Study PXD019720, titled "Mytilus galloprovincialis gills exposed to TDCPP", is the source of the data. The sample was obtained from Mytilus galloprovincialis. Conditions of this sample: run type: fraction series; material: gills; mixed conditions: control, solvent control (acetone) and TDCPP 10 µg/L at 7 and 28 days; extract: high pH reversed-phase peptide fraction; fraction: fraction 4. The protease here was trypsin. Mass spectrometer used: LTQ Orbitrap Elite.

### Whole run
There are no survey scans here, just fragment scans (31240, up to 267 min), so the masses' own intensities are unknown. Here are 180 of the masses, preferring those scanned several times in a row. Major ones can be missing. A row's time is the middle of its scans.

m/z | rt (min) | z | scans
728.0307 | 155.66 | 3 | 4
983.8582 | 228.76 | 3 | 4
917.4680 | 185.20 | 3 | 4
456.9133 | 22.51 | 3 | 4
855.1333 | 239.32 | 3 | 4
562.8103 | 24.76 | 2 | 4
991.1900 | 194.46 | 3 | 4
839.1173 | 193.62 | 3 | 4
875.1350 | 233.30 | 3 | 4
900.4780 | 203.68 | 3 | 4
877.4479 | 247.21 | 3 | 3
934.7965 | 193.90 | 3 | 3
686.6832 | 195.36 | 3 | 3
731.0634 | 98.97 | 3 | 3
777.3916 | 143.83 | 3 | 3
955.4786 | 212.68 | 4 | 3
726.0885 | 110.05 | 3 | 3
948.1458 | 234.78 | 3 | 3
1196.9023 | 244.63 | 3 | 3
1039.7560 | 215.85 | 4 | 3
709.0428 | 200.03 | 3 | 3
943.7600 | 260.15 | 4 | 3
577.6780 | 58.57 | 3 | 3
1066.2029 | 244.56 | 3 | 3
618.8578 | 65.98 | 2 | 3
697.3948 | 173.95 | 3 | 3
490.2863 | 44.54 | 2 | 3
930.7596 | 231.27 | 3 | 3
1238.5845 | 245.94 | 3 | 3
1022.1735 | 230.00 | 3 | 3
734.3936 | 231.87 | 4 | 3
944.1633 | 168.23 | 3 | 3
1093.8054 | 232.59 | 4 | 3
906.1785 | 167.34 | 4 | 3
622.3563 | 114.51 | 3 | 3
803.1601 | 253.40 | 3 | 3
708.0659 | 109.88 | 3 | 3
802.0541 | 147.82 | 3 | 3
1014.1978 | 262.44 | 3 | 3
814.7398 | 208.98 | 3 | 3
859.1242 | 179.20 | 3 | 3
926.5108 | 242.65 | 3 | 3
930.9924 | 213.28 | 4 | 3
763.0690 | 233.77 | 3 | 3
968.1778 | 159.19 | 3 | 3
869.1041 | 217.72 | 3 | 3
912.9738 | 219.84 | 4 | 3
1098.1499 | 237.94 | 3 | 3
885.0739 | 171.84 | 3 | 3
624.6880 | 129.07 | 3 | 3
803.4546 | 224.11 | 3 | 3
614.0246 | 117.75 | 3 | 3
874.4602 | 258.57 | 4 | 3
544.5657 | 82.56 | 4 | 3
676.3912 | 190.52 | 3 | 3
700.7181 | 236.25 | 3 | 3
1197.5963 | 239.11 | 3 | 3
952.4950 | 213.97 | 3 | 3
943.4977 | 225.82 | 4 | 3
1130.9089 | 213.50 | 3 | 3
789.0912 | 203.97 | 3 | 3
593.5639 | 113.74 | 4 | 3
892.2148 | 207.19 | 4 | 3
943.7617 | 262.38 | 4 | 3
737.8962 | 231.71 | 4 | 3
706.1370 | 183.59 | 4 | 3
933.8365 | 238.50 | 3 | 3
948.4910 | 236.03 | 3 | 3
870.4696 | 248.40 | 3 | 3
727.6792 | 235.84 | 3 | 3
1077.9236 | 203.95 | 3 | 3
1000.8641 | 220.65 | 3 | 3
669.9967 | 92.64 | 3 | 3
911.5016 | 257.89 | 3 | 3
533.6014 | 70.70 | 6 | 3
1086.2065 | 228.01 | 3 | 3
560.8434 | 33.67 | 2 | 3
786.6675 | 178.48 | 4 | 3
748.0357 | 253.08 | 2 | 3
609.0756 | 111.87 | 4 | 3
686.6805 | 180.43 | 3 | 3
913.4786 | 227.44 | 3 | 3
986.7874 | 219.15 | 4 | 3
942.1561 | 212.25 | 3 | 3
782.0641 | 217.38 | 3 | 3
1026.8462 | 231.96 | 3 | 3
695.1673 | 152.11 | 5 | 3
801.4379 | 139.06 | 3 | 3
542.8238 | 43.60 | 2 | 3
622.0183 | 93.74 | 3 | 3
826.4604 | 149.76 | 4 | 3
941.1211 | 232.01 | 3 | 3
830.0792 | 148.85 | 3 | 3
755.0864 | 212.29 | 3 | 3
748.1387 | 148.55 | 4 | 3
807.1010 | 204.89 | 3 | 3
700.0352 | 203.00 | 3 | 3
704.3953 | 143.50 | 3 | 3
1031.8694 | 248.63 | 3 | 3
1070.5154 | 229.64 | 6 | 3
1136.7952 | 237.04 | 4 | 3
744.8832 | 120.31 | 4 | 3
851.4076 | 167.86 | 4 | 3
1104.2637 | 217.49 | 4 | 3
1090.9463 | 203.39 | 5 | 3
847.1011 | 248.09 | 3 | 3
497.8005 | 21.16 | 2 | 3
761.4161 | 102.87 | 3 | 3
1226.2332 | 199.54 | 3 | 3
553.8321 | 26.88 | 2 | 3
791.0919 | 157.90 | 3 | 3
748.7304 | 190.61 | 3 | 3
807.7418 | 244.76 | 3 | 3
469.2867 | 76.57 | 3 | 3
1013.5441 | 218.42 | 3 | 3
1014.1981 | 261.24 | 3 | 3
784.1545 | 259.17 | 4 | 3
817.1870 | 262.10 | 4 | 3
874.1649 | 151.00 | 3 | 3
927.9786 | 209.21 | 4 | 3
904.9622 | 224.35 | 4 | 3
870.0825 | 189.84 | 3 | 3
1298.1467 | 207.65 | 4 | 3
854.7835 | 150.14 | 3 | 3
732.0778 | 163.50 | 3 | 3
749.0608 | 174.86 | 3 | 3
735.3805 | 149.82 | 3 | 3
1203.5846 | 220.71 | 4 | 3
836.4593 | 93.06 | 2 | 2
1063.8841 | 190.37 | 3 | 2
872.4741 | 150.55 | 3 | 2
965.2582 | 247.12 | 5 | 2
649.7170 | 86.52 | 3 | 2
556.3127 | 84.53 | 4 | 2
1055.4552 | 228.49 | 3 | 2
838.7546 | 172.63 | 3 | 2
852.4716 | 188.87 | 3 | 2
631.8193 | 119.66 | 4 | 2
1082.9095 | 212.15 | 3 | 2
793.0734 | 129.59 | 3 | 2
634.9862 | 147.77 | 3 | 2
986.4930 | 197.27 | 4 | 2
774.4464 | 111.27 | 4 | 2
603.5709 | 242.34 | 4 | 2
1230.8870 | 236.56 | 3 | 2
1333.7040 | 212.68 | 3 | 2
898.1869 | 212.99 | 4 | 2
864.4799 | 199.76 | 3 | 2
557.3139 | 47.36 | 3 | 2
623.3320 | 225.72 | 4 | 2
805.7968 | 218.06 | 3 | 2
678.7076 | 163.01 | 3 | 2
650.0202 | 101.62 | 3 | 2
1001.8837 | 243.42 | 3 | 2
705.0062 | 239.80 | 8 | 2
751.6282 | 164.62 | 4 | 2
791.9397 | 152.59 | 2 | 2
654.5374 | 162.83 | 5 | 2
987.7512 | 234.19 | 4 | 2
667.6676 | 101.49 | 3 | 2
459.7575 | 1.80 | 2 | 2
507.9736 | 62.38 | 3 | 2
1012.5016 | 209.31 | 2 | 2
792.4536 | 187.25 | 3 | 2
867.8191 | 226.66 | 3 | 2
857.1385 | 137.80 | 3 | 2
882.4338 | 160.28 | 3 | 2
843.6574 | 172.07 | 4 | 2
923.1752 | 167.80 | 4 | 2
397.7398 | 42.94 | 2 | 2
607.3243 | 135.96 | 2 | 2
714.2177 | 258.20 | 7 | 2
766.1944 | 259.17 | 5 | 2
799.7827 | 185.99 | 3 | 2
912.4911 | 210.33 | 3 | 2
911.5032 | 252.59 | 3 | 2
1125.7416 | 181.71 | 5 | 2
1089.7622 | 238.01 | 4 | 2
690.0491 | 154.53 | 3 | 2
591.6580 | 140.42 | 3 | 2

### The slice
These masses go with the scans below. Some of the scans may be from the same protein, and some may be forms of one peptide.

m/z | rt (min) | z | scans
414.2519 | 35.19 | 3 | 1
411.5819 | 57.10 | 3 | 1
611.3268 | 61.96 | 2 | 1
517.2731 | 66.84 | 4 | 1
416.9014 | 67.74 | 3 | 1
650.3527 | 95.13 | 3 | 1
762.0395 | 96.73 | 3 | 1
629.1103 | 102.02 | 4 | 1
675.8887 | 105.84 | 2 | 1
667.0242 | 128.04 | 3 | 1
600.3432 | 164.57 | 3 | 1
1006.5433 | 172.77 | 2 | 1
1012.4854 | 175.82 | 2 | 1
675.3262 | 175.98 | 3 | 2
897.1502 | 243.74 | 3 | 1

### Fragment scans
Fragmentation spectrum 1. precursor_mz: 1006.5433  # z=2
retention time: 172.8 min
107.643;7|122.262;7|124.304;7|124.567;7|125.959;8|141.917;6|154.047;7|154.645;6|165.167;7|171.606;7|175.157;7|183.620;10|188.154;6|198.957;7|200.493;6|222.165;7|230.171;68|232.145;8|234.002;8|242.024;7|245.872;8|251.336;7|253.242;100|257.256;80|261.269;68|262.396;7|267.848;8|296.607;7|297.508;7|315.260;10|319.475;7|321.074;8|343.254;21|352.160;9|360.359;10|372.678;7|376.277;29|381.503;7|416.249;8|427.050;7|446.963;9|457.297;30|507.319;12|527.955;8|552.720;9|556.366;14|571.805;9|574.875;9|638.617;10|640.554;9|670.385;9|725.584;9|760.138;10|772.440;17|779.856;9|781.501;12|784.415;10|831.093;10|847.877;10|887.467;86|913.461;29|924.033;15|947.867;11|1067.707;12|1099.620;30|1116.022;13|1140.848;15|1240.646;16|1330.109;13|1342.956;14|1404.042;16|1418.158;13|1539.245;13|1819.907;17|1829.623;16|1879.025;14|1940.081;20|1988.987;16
Interpreted peaks: 376.277 -> y1 +K(tmt), 507.319 -> y2 +M, 670.385 -> y3 +Y, 913.461 -> y5 +NE, 1240.646 -> y8 +DIV, 343.254 -> b1 +(tmt)-L, 457.297 -> b2 +N, 556.366 -> b3 +V, 772.440 -> b5 +TD, 887.467 -> b6 +D, 1099.620 -> b8 +IV, 315.260 -> a1, 230.171 -> whole tag
Peptide matches: {"(tmt)-LNVTDDIVNEYMK(tmt)": "very high"}
Source protein: Tryptophan--tRNA ligase, cytoplasmic (MGAL_10B021588, A0A8B6CDT5)

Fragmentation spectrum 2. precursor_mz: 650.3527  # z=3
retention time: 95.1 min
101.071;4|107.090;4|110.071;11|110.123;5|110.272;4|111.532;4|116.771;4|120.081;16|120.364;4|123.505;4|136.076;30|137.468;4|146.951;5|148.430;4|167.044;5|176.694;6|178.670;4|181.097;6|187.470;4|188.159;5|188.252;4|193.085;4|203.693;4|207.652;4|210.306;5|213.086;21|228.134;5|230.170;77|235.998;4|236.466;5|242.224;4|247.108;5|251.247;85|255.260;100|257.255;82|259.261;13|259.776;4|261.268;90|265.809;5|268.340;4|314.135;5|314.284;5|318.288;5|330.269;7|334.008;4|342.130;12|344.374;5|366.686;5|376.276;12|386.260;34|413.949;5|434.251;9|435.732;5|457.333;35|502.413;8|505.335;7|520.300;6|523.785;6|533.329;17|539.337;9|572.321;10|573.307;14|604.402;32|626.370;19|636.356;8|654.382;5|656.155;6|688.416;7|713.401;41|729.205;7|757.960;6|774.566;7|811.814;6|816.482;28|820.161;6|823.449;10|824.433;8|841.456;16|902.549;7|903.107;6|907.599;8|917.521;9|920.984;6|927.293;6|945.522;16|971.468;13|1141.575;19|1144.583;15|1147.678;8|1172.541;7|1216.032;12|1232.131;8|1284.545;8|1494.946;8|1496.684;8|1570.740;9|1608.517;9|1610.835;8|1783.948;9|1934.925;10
Interpreted peaks: 539.337 -> y2 +K(tmt)Y, 626.370 -> y3 +S, 713.401 -> y4 +S, 841.456 -> y5 +Q, 457.333 -> b2 +VK(tmt), 604.402 -> b3 +F, 816.482 -> b5 +PD, 945.522 -> b6 +E, 823.449 -> y5-H2O, 824.433 -> y5-NH3, 917.521 -> a6, 101.071 -> immonium Q, 120.081 -> immonium F, 136.076 -> immonium Y, 230.170 -> whole tag
Peptide matches: {"VK(tmt)FPDEYQSSK(tmt)Y": "very high"}
Source protein: Signal peptidase complex subunit 3 (MGAL_10B076934, A0A8B6FDM2)

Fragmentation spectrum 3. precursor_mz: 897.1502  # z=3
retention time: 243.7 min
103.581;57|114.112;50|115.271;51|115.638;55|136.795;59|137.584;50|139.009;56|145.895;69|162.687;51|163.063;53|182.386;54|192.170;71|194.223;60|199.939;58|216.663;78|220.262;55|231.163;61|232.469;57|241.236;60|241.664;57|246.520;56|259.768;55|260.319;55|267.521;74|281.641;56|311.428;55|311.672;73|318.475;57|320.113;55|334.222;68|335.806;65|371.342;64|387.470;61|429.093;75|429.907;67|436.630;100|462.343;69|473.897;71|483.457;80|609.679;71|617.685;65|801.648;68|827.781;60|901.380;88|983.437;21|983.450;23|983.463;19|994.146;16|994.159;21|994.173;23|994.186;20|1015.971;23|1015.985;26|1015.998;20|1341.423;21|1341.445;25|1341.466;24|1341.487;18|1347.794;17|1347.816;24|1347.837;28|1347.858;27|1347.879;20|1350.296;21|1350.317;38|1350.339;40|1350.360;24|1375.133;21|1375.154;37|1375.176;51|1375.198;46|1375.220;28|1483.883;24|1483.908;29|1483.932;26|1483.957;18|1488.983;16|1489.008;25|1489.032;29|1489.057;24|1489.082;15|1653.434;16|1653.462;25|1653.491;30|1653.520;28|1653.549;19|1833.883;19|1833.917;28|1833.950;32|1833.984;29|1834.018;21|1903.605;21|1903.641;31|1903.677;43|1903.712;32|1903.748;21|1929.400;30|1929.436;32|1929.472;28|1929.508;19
Interpreted peaks: 1834.018 -> b16
Peptide matches: {"(tmt)-FGSTFSPSVGLQLIAVSMDM(ox)K(tmt)": "very low", "(tmt)-FGSTFSPSVGLQLIAVSM(ox)DMK(tmt)": "very low", "(tmt)-TGEEEC(cam)SK(tmt)SSSSNNK(tmt)K(tmt) picked at isotope +1": "very low"}
Source protein: Uncharacterized protein (MGAL_10B007828, A0A8B6E0A9), if the peptide is right

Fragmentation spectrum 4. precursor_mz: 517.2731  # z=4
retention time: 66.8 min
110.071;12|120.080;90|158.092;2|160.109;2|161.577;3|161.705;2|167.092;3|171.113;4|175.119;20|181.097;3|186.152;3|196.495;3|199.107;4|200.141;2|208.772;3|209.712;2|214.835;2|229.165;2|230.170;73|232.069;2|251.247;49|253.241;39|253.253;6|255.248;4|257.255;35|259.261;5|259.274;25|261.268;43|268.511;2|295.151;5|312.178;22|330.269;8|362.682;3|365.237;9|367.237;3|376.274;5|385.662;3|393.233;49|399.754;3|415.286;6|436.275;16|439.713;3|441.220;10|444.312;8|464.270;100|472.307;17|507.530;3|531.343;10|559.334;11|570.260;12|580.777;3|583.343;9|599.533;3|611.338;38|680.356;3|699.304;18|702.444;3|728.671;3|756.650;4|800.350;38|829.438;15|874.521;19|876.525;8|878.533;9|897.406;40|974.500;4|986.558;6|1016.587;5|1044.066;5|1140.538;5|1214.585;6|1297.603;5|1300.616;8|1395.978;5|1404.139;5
Interpreted peaks: 175.119 -> y1 +R, 312.178 -> y2 +H, 441.220 -> y3 +E, 570.260 -> y4 +E, 699.304 -> y5 +E, 800.350 -> y6 +T, 897.406 -> y7 +P, 393.233 -> b1 +(tmt)-Y, 464.270 -> b2 +A, 611.338 -> b3 +F, 158.092 -> y1-NH3, 295.151 -> y2-NH3, 680.356 -> b4-H2O, 365.237 -> a1, 436.275 -> a2, 583.343 -> a3, 171.113 -> internal PT-CO, 181.097 -> internal PT-H2O, 199.107 -> internal PT, 415.286 -> internal GK(tmt), 472.307 -> internal GGK(tmt), 110.071 -> immonium H, 120.080 -> immonium F, 230.170 -> whole tag
Peptide matches: {"(tmt)-YAFSGGK(tmt)PTEEEHR": "very high"}
Source protein: Tryptophan--tRNA ligase, cytoplasmic (MGAL_10B021588, A0A8B6CDT5)

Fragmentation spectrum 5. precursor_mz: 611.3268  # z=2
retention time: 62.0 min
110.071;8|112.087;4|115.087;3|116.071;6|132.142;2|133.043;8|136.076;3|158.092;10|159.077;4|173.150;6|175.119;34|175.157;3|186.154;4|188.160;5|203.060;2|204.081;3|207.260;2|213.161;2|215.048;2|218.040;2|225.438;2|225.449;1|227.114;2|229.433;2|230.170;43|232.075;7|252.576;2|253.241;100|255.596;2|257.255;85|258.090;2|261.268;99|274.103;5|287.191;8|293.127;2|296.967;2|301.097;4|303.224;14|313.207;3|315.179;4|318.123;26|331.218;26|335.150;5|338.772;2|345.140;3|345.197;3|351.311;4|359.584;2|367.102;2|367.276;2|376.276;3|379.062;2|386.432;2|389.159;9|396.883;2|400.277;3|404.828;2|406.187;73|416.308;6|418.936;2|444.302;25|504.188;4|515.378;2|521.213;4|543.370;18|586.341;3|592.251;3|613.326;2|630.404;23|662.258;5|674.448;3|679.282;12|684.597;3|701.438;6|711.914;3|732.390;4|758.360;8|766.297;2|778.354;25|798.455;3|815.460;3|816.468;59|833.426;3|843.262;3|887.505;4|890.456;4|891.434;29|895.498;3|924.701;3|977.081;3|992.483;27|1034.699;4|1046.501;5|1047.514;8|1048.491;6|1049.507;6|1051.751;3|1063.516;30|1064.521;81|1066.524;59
Interpreted peaks: 175.119 -> y1 +R, 335.150 -> y2 +C(cam), 406.187 -> y3 +A, 521.213 -> y4 +D, 592.251 -> y5 +A, 679.282 -> y6 +S, 778.354 -> y7 +V, 891.434 -> y8 +I, 331.218 -> b1 +(tmt)-T, 444.302 -> b2 +I, 543.370 -> b3 +V, 630.404 -> b4 +S, 701.438 -> b5 +A, 816.468 -> b6 +D, 887.505 -> b7 +A, 158.092 -> y1-NH3, 318.123 -> y2-NH3, 389.159 -> y3-NH3, 504.188 -> y4-NH3, 662.258 -> y6-NH3, 798.455 -> b6-H2O, 303.224 -> a1, 416.308 -> a2, 515.378 -> a3, 274.103 -> internal SAD, 345.140 -> internal SADA, 112.087 -> immonium R-NH3, 133.043 -> immonium C(cam), 230.170 -> whole tag
Peptide matches: {"(tmt)-TIVSADAC(cam)R": "very high"}
Source protein: Prostaglandin reductase 1 (MGAL_10B049295, A0A8B6GK88)

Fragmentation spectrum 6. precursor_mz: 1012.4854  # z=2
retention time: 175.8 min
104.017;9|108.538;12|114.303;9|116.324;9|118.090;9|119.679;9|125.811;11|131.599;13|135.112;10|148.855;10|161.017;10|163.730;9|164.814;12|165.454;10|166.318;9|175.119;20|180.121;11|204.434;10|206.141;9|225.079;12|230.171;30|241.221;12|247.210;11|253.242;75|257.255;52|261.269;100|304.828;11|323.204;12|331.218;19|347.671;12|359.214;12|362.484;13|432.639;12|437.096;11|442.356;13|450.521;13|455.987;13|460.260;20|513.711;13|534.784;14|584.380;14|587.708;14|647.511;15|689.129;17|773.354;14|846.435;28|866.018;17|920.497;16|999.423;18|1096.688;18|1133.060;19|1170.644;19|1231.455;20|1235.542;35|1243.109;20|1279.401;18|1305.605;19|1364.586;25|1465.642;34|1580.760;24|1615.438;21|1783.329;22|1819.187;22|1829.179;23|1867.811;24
Interpreted peaks: 175.119 -> y1 +R, 1235.542 -> y10, 1364.586 -> y11 +E, 1465.642 -> y12 +T, 359.214 -> b1 +(tmt)-E, 460.260 -> b2 +T, 846.435 -> b6, 331.218 -> a1, 230.171 -> whole tag
Peptide matches: {"(tmt)-ETVTEGFENMYTAFR": "very high"}
Source protein: Prostaglandin reductase 1 (MGAL_10B049295, A0A8B6GK88)

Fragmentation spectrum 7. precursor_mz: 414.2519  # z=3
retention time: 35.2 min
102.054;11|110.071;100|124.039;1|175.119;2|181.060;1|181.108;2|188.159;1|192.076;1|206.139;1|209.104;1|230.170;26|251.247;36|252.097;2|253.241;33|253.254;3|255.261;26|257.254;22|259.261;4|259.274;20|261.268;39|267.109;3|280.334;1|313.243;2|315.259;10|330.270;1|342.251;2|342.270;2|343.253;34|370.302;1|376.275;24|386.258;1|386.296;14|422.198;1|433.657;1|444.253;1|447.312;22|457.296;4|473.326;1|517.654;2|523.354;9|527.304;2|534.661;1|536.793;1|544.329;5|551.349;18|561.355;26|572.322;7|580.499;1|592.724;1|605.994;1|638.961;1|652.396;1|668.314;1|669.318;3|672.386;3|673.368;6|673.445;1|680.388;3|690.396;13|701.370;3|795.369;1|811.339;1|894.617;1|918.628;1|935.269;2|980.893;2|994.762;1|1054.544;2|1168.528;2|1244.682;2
Interpreted peaks: 376.275 -> y1 +K(tmt), 447.312 -> y2 +A, 561.355 -> y3 +N, 690.396 -> y4 +E, 343.253 -> b1 +(tmt)-L, 551.349 -> b3 +AH, 680.388 -> b4 +E, 544.329 -> y3-NH3, 672.386 -> y4-H2O, 673.368 -> y4-NH3, 315.259 -> a1, 386.296 -> a2, 523.354 -> a3, 652.396 -> a4, 181.108 -> internal AH-CO, 209.104 -> internal AH, 267.109 -> internal HE, 102.054 -> immonium E, 110.071 -> immonium H, 230.170 -> whole tag
Peptide matches: {"(tmt)-LAHENAK(tmt)": "high"}
Source protein: Tryptophan--tRNA ligase, cytoplasmic (MGAL_10B021588, A0A8B6CDT5)

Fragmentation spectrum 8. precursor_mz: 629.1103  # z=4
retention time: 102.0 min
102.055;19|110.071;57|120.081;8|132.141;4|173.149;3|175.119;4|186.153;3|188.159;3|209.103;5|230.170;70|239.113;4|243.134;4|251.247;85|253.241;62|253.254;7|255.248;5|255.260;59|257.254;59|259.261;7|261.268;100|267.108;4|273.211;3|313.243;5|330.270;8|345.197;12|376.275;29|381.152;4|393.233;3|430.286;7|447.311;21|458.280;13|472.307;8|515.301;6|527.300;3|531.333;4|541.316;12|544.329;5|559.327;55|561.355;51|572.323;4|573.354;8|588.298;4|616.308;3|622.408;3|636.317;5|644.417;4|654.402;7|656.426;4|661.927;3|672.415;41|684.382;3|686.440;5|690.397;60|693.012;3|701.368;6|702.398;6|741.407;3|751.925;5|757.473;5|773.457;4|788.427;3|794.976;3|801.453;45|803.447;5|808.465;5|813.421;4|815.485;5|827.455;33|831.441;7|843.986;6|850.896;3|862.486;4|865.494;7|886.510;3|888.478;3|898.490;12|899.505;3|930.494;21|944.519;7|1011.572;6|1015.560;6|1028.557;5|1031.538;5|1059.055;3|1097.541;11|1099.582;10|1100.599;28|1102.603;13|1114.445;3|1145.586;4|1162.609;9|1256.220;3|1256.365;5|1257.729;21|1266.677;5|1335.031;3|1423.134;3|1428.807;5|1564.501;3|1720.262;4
Against scan 7, this peptide measures about 1272.68 Da heavier. Recurring here: that scan's y1, y2, y3 and y4.
Interpreted peaks: 376.275 -> y1 +K(tmt), 447.311 -> y2 +A, 561.355 -> y3 +N, 690.397 -> y4 +E, 827.455 -> y5 +H, 898.490 -> y6 +A, 1011.572 -> y7 +L, 345.197 -> b1 +(tmt)-D, 458.280 -> b2 +L, 559.327 -> b3 +T, 672.415 -> b4 +I, 801.453 -> b5 +E, 930.494 -> b6 +E, 1031.538 -> b7 +T, 1145.586 -> b8 +N, 751.925 -> b9^2+ +K(tmt), 808.465 -> b10^2+ +L, 843.986 -> b11^2+ +A, 544.329 -> y3-NH3, 541.316 -> b3-H2O, 654.402 -> b4-H2O, 430.286 -> a2, 531.333 -> a3, 644.417 -> a4, 773.457 -> a5, 381.152 -> internal HEN, 573.354 -> internal TNK(tmt), 656.426 -> internal NK(tmt)LA, 686.440 -> internal TNK(tmt)L, 702.398 -> internal ETNK(tmt), 102.055 -> immonium E, 110.071 -> immonium H, 230.170 -> whole tag
Peptide matches: {"(tmt)-DLTIEETNK(tmt)LAHENAK(tmt)": "very high"}
Source protein: Tryptophan--tRNA ligase, cytoplasmic (MGAL_10B021588, A0A8B6CDT5)

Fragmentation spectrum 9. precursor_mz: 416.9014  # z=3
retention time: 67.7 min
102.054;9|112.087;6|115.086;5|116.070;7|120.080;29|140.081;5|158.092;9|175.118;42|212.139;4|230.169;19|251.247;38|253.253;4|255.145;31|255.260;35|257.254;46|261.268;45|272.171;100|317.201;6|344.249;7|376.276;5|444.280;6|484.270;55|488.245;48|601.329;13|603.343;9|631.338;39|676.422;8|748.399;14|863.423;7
Interpreted peaks: 175.118 -> y1 +R, 272.171 -> y2 +P, 488.245 -> y4 +SE, 601.329 -> y5 +L, 748.399 -> y6 +F, 863.423 -> y7 +D, 158.092 -> y1-NH3, 255.145 -> y2-NH3, 484.270 -> b2-NH3, 631.338 -> b3-NH3, 102.054 -> immonium E, 112.087 -> immonium R-NH3, 120.080 -> immonium F, 230.169 -> whole tag
Peptide matches: {"(tmt)-RDFLSEPR": "very high"}
Source protein: protein-synthesizing GTPase (MGAL_10B062823, A0A8B6F9L7)

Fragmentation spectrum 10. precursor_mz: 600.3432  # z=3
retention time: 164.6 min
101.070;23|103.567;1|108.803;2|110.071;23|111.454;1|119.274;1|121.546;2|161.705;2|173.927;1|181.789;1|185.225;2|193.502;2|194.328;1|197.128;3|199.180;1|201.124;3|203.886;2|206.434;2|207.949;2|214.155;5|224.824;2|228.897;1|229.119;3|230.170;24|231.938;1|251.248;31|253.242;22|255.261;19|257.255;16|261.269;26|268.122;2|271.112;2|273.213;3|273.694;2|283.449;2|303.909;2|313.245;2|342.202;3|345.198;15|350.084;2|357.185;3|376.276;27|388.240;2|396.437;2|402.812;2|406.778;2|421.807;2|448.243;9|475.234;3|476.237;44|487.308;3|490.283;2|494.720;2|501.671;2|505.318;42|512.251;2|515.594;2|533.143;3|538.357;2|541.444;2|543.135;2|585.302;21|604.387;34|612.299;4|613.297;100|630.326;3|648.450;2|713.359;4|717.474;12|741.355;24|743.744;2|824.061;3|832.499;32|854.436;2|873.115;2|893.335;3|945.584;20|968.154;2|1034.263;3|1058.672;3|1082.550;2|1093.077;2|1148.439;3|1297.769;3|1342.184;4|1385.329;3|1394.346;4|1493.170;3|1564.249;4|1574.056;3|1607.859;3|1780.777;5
Interpreted peaks: 376.276 -> y1 +K(tmt), 505.318 -> y2 +E, 604.387 -> y3 +V, 717.474 -> y4 +L, 832.499 -> y5 +D, 945.584 -> y6 +L, 1058.672 -> y7 +I, 345.198 -> b1 +(tmt)-D, 476.237 -> b2 +M, 613.297 -> b3 +H, 741.355 -> b4 +Q, 854.436 -> b5 +I, 1082.550 -> b7 +LD, 487.308 -> y2-H2O, 448.243 -> a2, 585.302 -> a3, 713.359 -> a4, 201.124 -> internal LD-CO, 229.119 -> internal LD, 342.202 -> internal ILD, 101.070 -> immonium Q, 110.071 -> immonium H, 230.170 -> whole tag
Peptide matches: {"(tmt)-DMHQILDLVEK(tmt)": "very high"}
Source protein: Tryptophan--tRNA ligase, cytoplasmic (MGAL_10B021588, A0A8B6CDT5)

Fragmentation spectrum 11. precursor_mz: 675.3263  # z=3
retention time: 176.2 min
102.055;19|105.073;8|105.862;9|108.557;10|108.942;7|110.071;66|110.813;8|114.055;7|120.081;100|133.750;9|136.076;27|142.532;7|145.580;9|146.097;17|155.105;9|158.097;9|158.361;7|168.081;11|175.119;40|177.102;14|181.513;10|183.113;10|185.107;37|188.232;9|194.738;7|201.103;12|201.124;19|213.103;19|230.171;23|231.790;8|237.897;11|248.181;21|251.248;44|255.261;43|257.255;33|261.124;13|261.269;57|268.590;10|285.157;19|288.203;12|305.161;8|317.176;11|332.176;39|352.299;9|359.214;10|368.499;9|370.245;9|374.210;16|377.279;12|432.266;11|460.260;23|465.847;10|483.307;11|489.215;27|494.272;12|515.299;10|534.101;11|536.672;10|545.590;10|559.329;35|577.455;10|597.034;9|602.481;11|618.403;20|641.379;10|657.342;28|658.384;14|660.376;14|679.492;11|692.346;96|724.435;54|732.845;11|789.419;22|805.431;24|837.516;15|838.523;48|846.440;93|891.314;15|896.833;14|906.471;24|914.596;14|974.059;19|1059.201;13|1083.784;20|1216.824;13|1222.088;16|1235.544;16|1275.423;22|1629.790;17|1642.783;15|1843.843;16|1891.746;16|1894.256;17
Same neutral mass as scan 6, at another charge and at about the same time. The peaks in common include scan 6's b1, b2, b6, y1 and y10.
Interpreted peaks: 175.119 -> y1 +R, 494.272 -> y4 +TAF, 657.342 -> y5 +Y, 1235.544 -> y10, 489.215 -> y12^3+ +TE, 359.214 -> b1 +(tmt)-E, 460.260 -> b2 +T, 559.329 -> b3 +V, 660.376 -> b4 +T, 789.419 -> b5 +E, 846.440 -> b6 +G, 305.161 -> y2-NH3, 432.266 -> a2, 102.055 -> immonium E, 120.081 -> immonium F, 136.076 -> immonium Y, 230.171 -> whole tag
Peptide matches: {"(tmt)-ETVTEGFENMYTAFR": "very high"}
Source protein: Prostaglandin reductase 1 (MGAL_10B049295, A0A8B6GK88)

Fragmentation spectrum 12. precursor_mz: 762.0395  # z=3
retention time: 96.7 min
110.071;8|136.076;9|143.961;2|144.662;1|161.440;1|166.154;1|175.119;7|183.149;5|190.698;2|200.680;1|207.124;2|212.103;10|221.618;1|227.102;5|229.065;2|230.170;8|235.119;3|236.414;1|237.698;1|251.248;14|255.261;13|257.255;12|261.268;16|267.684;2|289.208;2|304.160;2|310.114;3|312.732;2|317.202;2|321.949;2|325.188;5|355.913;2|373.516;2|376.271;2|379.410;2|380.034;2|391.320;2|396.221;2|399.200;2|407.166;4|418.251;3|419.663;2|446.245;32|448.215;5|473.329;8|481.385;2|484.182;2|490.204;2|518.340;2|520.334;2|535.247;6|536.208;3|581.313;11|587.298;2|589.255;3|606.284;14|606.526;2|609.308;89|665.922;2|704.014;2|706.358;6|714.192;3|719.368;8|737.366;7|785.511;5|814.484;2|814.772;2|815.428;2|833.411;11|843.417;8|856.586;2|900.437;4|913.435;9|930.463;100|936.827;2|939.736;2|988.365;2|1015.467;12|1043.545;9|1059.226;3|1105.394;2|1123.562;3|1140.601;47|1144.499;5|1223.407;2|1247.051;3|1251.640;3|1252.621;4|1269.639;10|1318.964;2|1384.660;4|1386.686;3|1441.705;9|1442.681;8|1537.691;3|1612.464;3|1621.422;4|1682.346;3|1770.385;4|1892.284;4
Interpreted peaks: 175.119 -> y1 +R, 304.160 -> y2 +E, 448.215 -> y4 +GS, 535.247 -> y5 +S, 606.284 -> y6 +A, 719.368 -> y7 +L, 833.411 -> y8 +N, 930.463 -> y9 +P, 1043.545 -> y10 +L, 1140.601 -> y11 +P, 1269.639 -> y12 +E, 1384.660 -> y13 +D, 317.202 -> b1 +(tmt)-S, 446.245 -> b2 +E, 609.308 -> b3 +Y, 706.358 -> b4 +P, 843.417 -> b5 +H, 900.437 -> b6 +G, 1015.467 -> b7 +D, 589.255 -> y6-NH3, 913.435 -> y9-NH3, 1251.640 -> y12-H2O, 1252.621 -> y12-NH3, 289.208 -> a1, 418.251 -> a2, 581.313 -> a3, 815.428 -> a5, 207.124 -> internal PH-CO, 212.103 -> internal PN, 227.102 -> internal EP, 235.119 -> internal PH, 310.114 -> internal HGD, 325.188 -> internal LPN, 396.221 -> internal PNLA, 407.166 -> internal PHGD, 536.208 -> internal PHGDE, 110.071 -> immonium H, 136.076 -> immonium Y, 230.170 -> whole tag
Peptide matches: {"(tmt)-SEYPHGDEPLPNLASGSER": "very high"}
Source protein: Protein phosphatase 1 regulatory subunit 32 (MGAL_10B083336, A0A8B6DUH0)

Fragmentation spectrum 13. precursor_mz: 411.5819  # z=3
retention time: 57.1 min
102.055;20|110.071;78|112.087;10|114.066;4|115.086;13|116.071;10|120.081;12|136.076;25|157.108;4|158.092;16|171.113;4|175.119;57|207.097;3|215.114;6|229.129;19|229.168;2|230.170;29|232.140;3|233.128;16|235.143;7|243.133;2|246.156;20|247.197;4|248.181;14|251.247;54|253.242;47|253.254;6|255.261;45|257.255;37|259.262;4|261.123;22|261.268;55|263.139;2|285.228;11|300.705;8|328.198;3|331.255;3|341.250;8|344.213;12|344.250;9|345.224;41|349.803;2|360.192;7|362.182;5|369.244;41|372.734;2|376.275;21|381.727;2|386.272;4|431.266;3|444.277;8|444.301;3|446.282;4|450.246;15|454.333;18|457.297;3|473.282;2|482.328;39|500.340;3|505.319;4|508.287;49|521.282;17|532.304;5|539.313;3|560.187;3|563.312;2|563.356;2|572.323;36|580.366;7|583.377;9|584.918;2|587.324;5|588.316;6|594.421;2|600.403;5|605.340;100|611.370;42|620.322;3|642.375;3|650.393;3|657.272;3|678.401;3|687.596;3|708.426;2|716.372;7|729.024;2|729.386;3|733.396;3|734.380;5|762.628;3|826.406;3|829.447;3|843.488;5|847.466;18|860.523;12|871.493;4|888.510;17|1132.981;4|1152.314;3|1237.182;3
Interpreted peaks: 175.119 -> y1 +R, 246.156 -> y2 +A, 345.224 -> y3 +V, 508.287 -> y4 +Y, 605.340 -> y5 +P, 734.380 -> y6 +E, 847.466 -> y7 +L, 386.272 -> b1 +(tmt)-R, 888.510 -> b5, 157.108 -> y1-H2O, 158.092 -> y1-NH3, 229.129 -> y2-NH3, 328.198 -> y3-NH3, 588.316 -> y5-NH3, 716.372 -> y6-H2O, 482.328 -> b2-NH3, 611.370 -> b3-NH3, 708.426 -> b4-NH3, 871.493 -> b5-NH3, 600.403 -> a3, 860.523 -> a5, 360.192 -> internal PYV, 102.055 -> immonium E, 112.087 -> immonium R-NH3, 136.076 -> immonium Y, 230.170 -> whole tag
Peptide matches: {"(tmt)-RLEPYVAR": "very high"}
Source protein: Protein phosphatase 1 regulatory subunit 32 (MGAL_10B083336, A0A8B6DUH0)

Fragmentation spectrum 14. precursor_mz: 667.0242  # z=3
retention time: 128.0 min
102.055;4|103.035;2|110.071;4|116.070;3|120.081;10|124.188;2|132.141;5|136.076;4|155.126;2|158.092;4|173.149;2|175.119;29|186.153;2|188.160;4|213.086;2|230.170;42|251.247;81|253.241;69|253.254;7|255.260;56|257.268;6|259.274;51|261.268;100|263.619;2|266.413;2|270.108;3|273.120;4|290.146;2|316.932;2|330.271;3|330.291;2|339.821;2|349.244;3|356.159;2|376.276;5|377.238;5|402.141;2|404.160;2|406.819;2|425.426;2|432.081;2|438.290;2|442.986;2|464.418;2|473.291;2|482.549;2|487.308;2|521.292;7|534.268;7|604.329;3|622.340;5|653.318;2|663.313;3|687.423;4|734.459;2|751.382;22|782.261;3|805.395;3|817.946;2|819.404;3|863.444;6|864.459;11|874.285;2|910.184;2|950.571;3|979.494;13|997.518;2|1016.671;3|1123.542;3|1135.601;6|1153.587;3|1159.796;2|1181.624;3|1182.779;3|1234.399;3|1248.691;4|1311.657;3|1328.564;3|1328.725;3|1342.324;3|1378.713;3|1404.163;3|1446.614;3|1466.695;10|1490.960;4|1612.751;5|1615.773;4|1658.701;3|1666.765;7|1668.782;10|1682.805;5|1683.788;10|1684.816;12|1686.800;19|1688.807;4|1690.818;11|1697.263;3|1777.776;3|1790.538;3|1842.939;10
Interpreted peaks: 175.119 -> y1 +R, 290.146 -> y2 +D, 534.268 -> y4 +LM, 663.313 -> y5 +E, 1135.601 -> y7 +DK(tmt), 1248.691 -> y8 +I, 377.238 -> b1 +(tmt)-F, 521.292 -> b3 +GS, 622.340 -> b4 +T, 751.382 -> b5 +E, 864.459 -> b6 +I, 979.494 -> b7 +D, 158.092 -> y1-NH3, 273.120 -> y2-NH3, 404.160 -> y3-NH3, 604.329 -> b4-H2O, 349.244 -> a1, 102.055 -> immonium E, 120.081 -> immonium F, 230.170 -> whole tag
Peptide matches: {"(tmt)-FGSTEIDK(tmt)ELMDR": "very high"}
Source protein: Tryptophan--tRNA ligase, cytoplasmic (MGAL_10B021588, A0A8B6CDT5)

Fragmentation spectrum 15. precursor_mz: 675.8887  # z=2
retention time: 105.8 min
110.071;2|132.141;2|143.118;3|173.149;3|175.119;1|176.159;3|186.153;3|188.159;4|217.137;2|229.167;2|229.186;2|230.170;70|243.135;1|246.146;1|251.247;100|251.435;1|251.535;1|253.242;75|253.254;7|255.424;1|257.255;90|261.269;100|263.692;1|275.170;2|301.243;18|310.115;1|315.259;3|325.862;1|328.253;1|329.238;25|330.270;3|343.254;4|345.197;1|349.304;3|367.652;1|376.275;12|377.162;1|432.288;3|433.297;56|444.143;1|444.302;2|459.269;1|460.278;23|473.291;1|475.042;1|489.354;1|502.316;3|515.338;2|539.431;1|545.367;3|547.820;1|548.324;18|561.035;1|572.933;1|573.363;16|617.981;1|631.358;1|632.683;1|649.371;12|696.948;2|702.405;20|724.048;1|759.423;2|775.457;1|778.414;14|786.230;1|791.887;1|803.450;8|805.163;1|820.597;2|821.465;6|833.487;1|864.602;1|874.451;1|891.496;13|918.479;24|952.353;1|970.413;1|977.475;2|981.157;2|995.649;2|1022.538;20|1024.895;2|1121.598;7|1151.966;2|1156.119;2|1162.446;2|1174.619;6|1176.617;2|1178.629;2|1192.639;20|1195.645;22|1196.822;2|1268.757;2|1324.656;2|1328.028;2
Interpreted peaks: 376.275 -> y1 +K(tmt), 433.297 -> y2 +G, 548.324 -> y3 +N(deam), 649.371 -> y4 +T, 778.414 -> y5 +E, 891.496 -> y6 +L, 1022.538 -> y7 +M, 329.238 -> b1 +(tmt)-V, 460.278 -> b2 +M, 573.363 -> b3 +L, 702.405 -> b4 +E, 803.450 -> b5 +T, 918.479 -> b6 +N(deam), 631.358 -> y4-H2O, 301.243 -> a1, 432.288 -> a2, 545.367 -> a3, 775.457 -> a5, 230.170 -> whole tag
Peptide matches: {"(tmt)-VMLETN(deam)GK(tmt)": "very high"}
Source protein: Prostaglandin reductase 1 (MGAL_10B049295, A0A8B6GK88)

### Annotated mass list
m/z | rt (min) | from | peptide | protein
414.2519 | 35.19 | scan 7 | (tmt)-LAHENAK(tmt) | Tryptophan--tRNA ligase, cytoplasmic (A0A8B6CDT5)
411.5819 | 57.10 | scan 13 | (tmt)-RLEPYVAR | Protein phosphatase 1 regulatory subunit 32 (A0A8B6DUH0)
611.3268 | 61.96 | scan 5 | (tmt)-TIVSADAC(cam)R | Prostaglandin reductase 1 (A0A8B6GK88)
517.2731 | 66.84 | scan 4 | (tmt)-YAFSGGK(tmt)PTEEEHR | Tryptophan--tRNA ligase, cytoplasmic (A0A8B6CDT5)
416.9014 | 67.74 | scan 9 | (tmt)-RDFLSEPR | protein-synthesizing GTPase (A0A8B6F9L7)
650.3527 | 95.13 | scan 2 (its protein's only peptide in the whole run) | VK(tmt)FPDEYQSSK(tmt)Y | Signal peptidase complex subunit 3 (A0A8B6FDM2) (rests on one peptide)
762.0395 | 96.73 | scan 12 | (tmt)-SEYPHGDEPLPNLASGSER | Protein phosphatase 1 regulatory subunit 32 (A0A8B6DUH0)
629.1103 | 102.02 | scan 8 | (tmt)-DLTIEETNK(tmt)LAHENAK(tmt) | Tryptophan--tRNA ligase, cytoplasmic (A0A8B6CDT5)
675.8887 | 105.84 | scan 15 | (tmt)-VMLETN(deam)GK(tmt) | Prostaglandin reductase 1 (A0A8B6GK88)
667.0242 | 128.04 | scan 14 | (tmt)-FGSTEIDK(tmt)ELMDR | Tryptophan--tRNA ligase, cytoplasmic (A0A8B6CDT5)
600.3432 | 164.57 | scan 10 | (tmt)-DMHQILDLVEK(tmt) | Tryptophan--tRNA ligase, cytoplasmic (A0A8B6CDT5)
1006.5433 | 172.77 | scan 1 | (tmt)-LNVTDDIVNEYMK(tmt) | Tryptophan--tRNA ligase, cytoplasmic (A0A8B6CDT5)
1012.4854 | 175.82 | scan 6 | (tmt)-ETVTEGFENMYTAFR | Prostaglandin reductase 1 (A0A8B6GK88)
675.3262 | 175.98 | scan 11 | (tmt)-ETVTEGFENMYTAFR | Prostaglandin reductase 1 (A0A8B6GK88)
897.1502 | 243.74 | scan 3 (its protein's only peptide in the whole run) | (tmt)-FGSTFSPSVGLQLIAVSMDM(ox)K(tmt) (only a guess) | Uncharacterized protein (A0A8B6E0A9), if the peptide is right (rests on one peptide)

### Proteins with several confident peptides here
- Scans 1, 4, 7, 8, 10 and 14: 6 peptides of Tryptophan--tRNA ligase, cytoplasmic (MGAL_10B021588, A0A8B6CDT5). These scans cover residues 48-60, 83-93, 146-161, 316-329 and 391-403 of its 411 residues.
- Scans 5, 6, 11 and 15: 3 peptides of Prostaglandin reductase 1 (MGAL_10B049295, A0A8B6GK88). These scans cover residues 52-59, 96-104 and 297-311 of its 326 residues.
- Scans 12 and 13: 2 peptides of Protein phosphatase 1 regulatory subunit 32 (MGAL_10B083336, A0A8B6DUH0). These scans cover residues 236-254 and 426-433 of its 458 residues.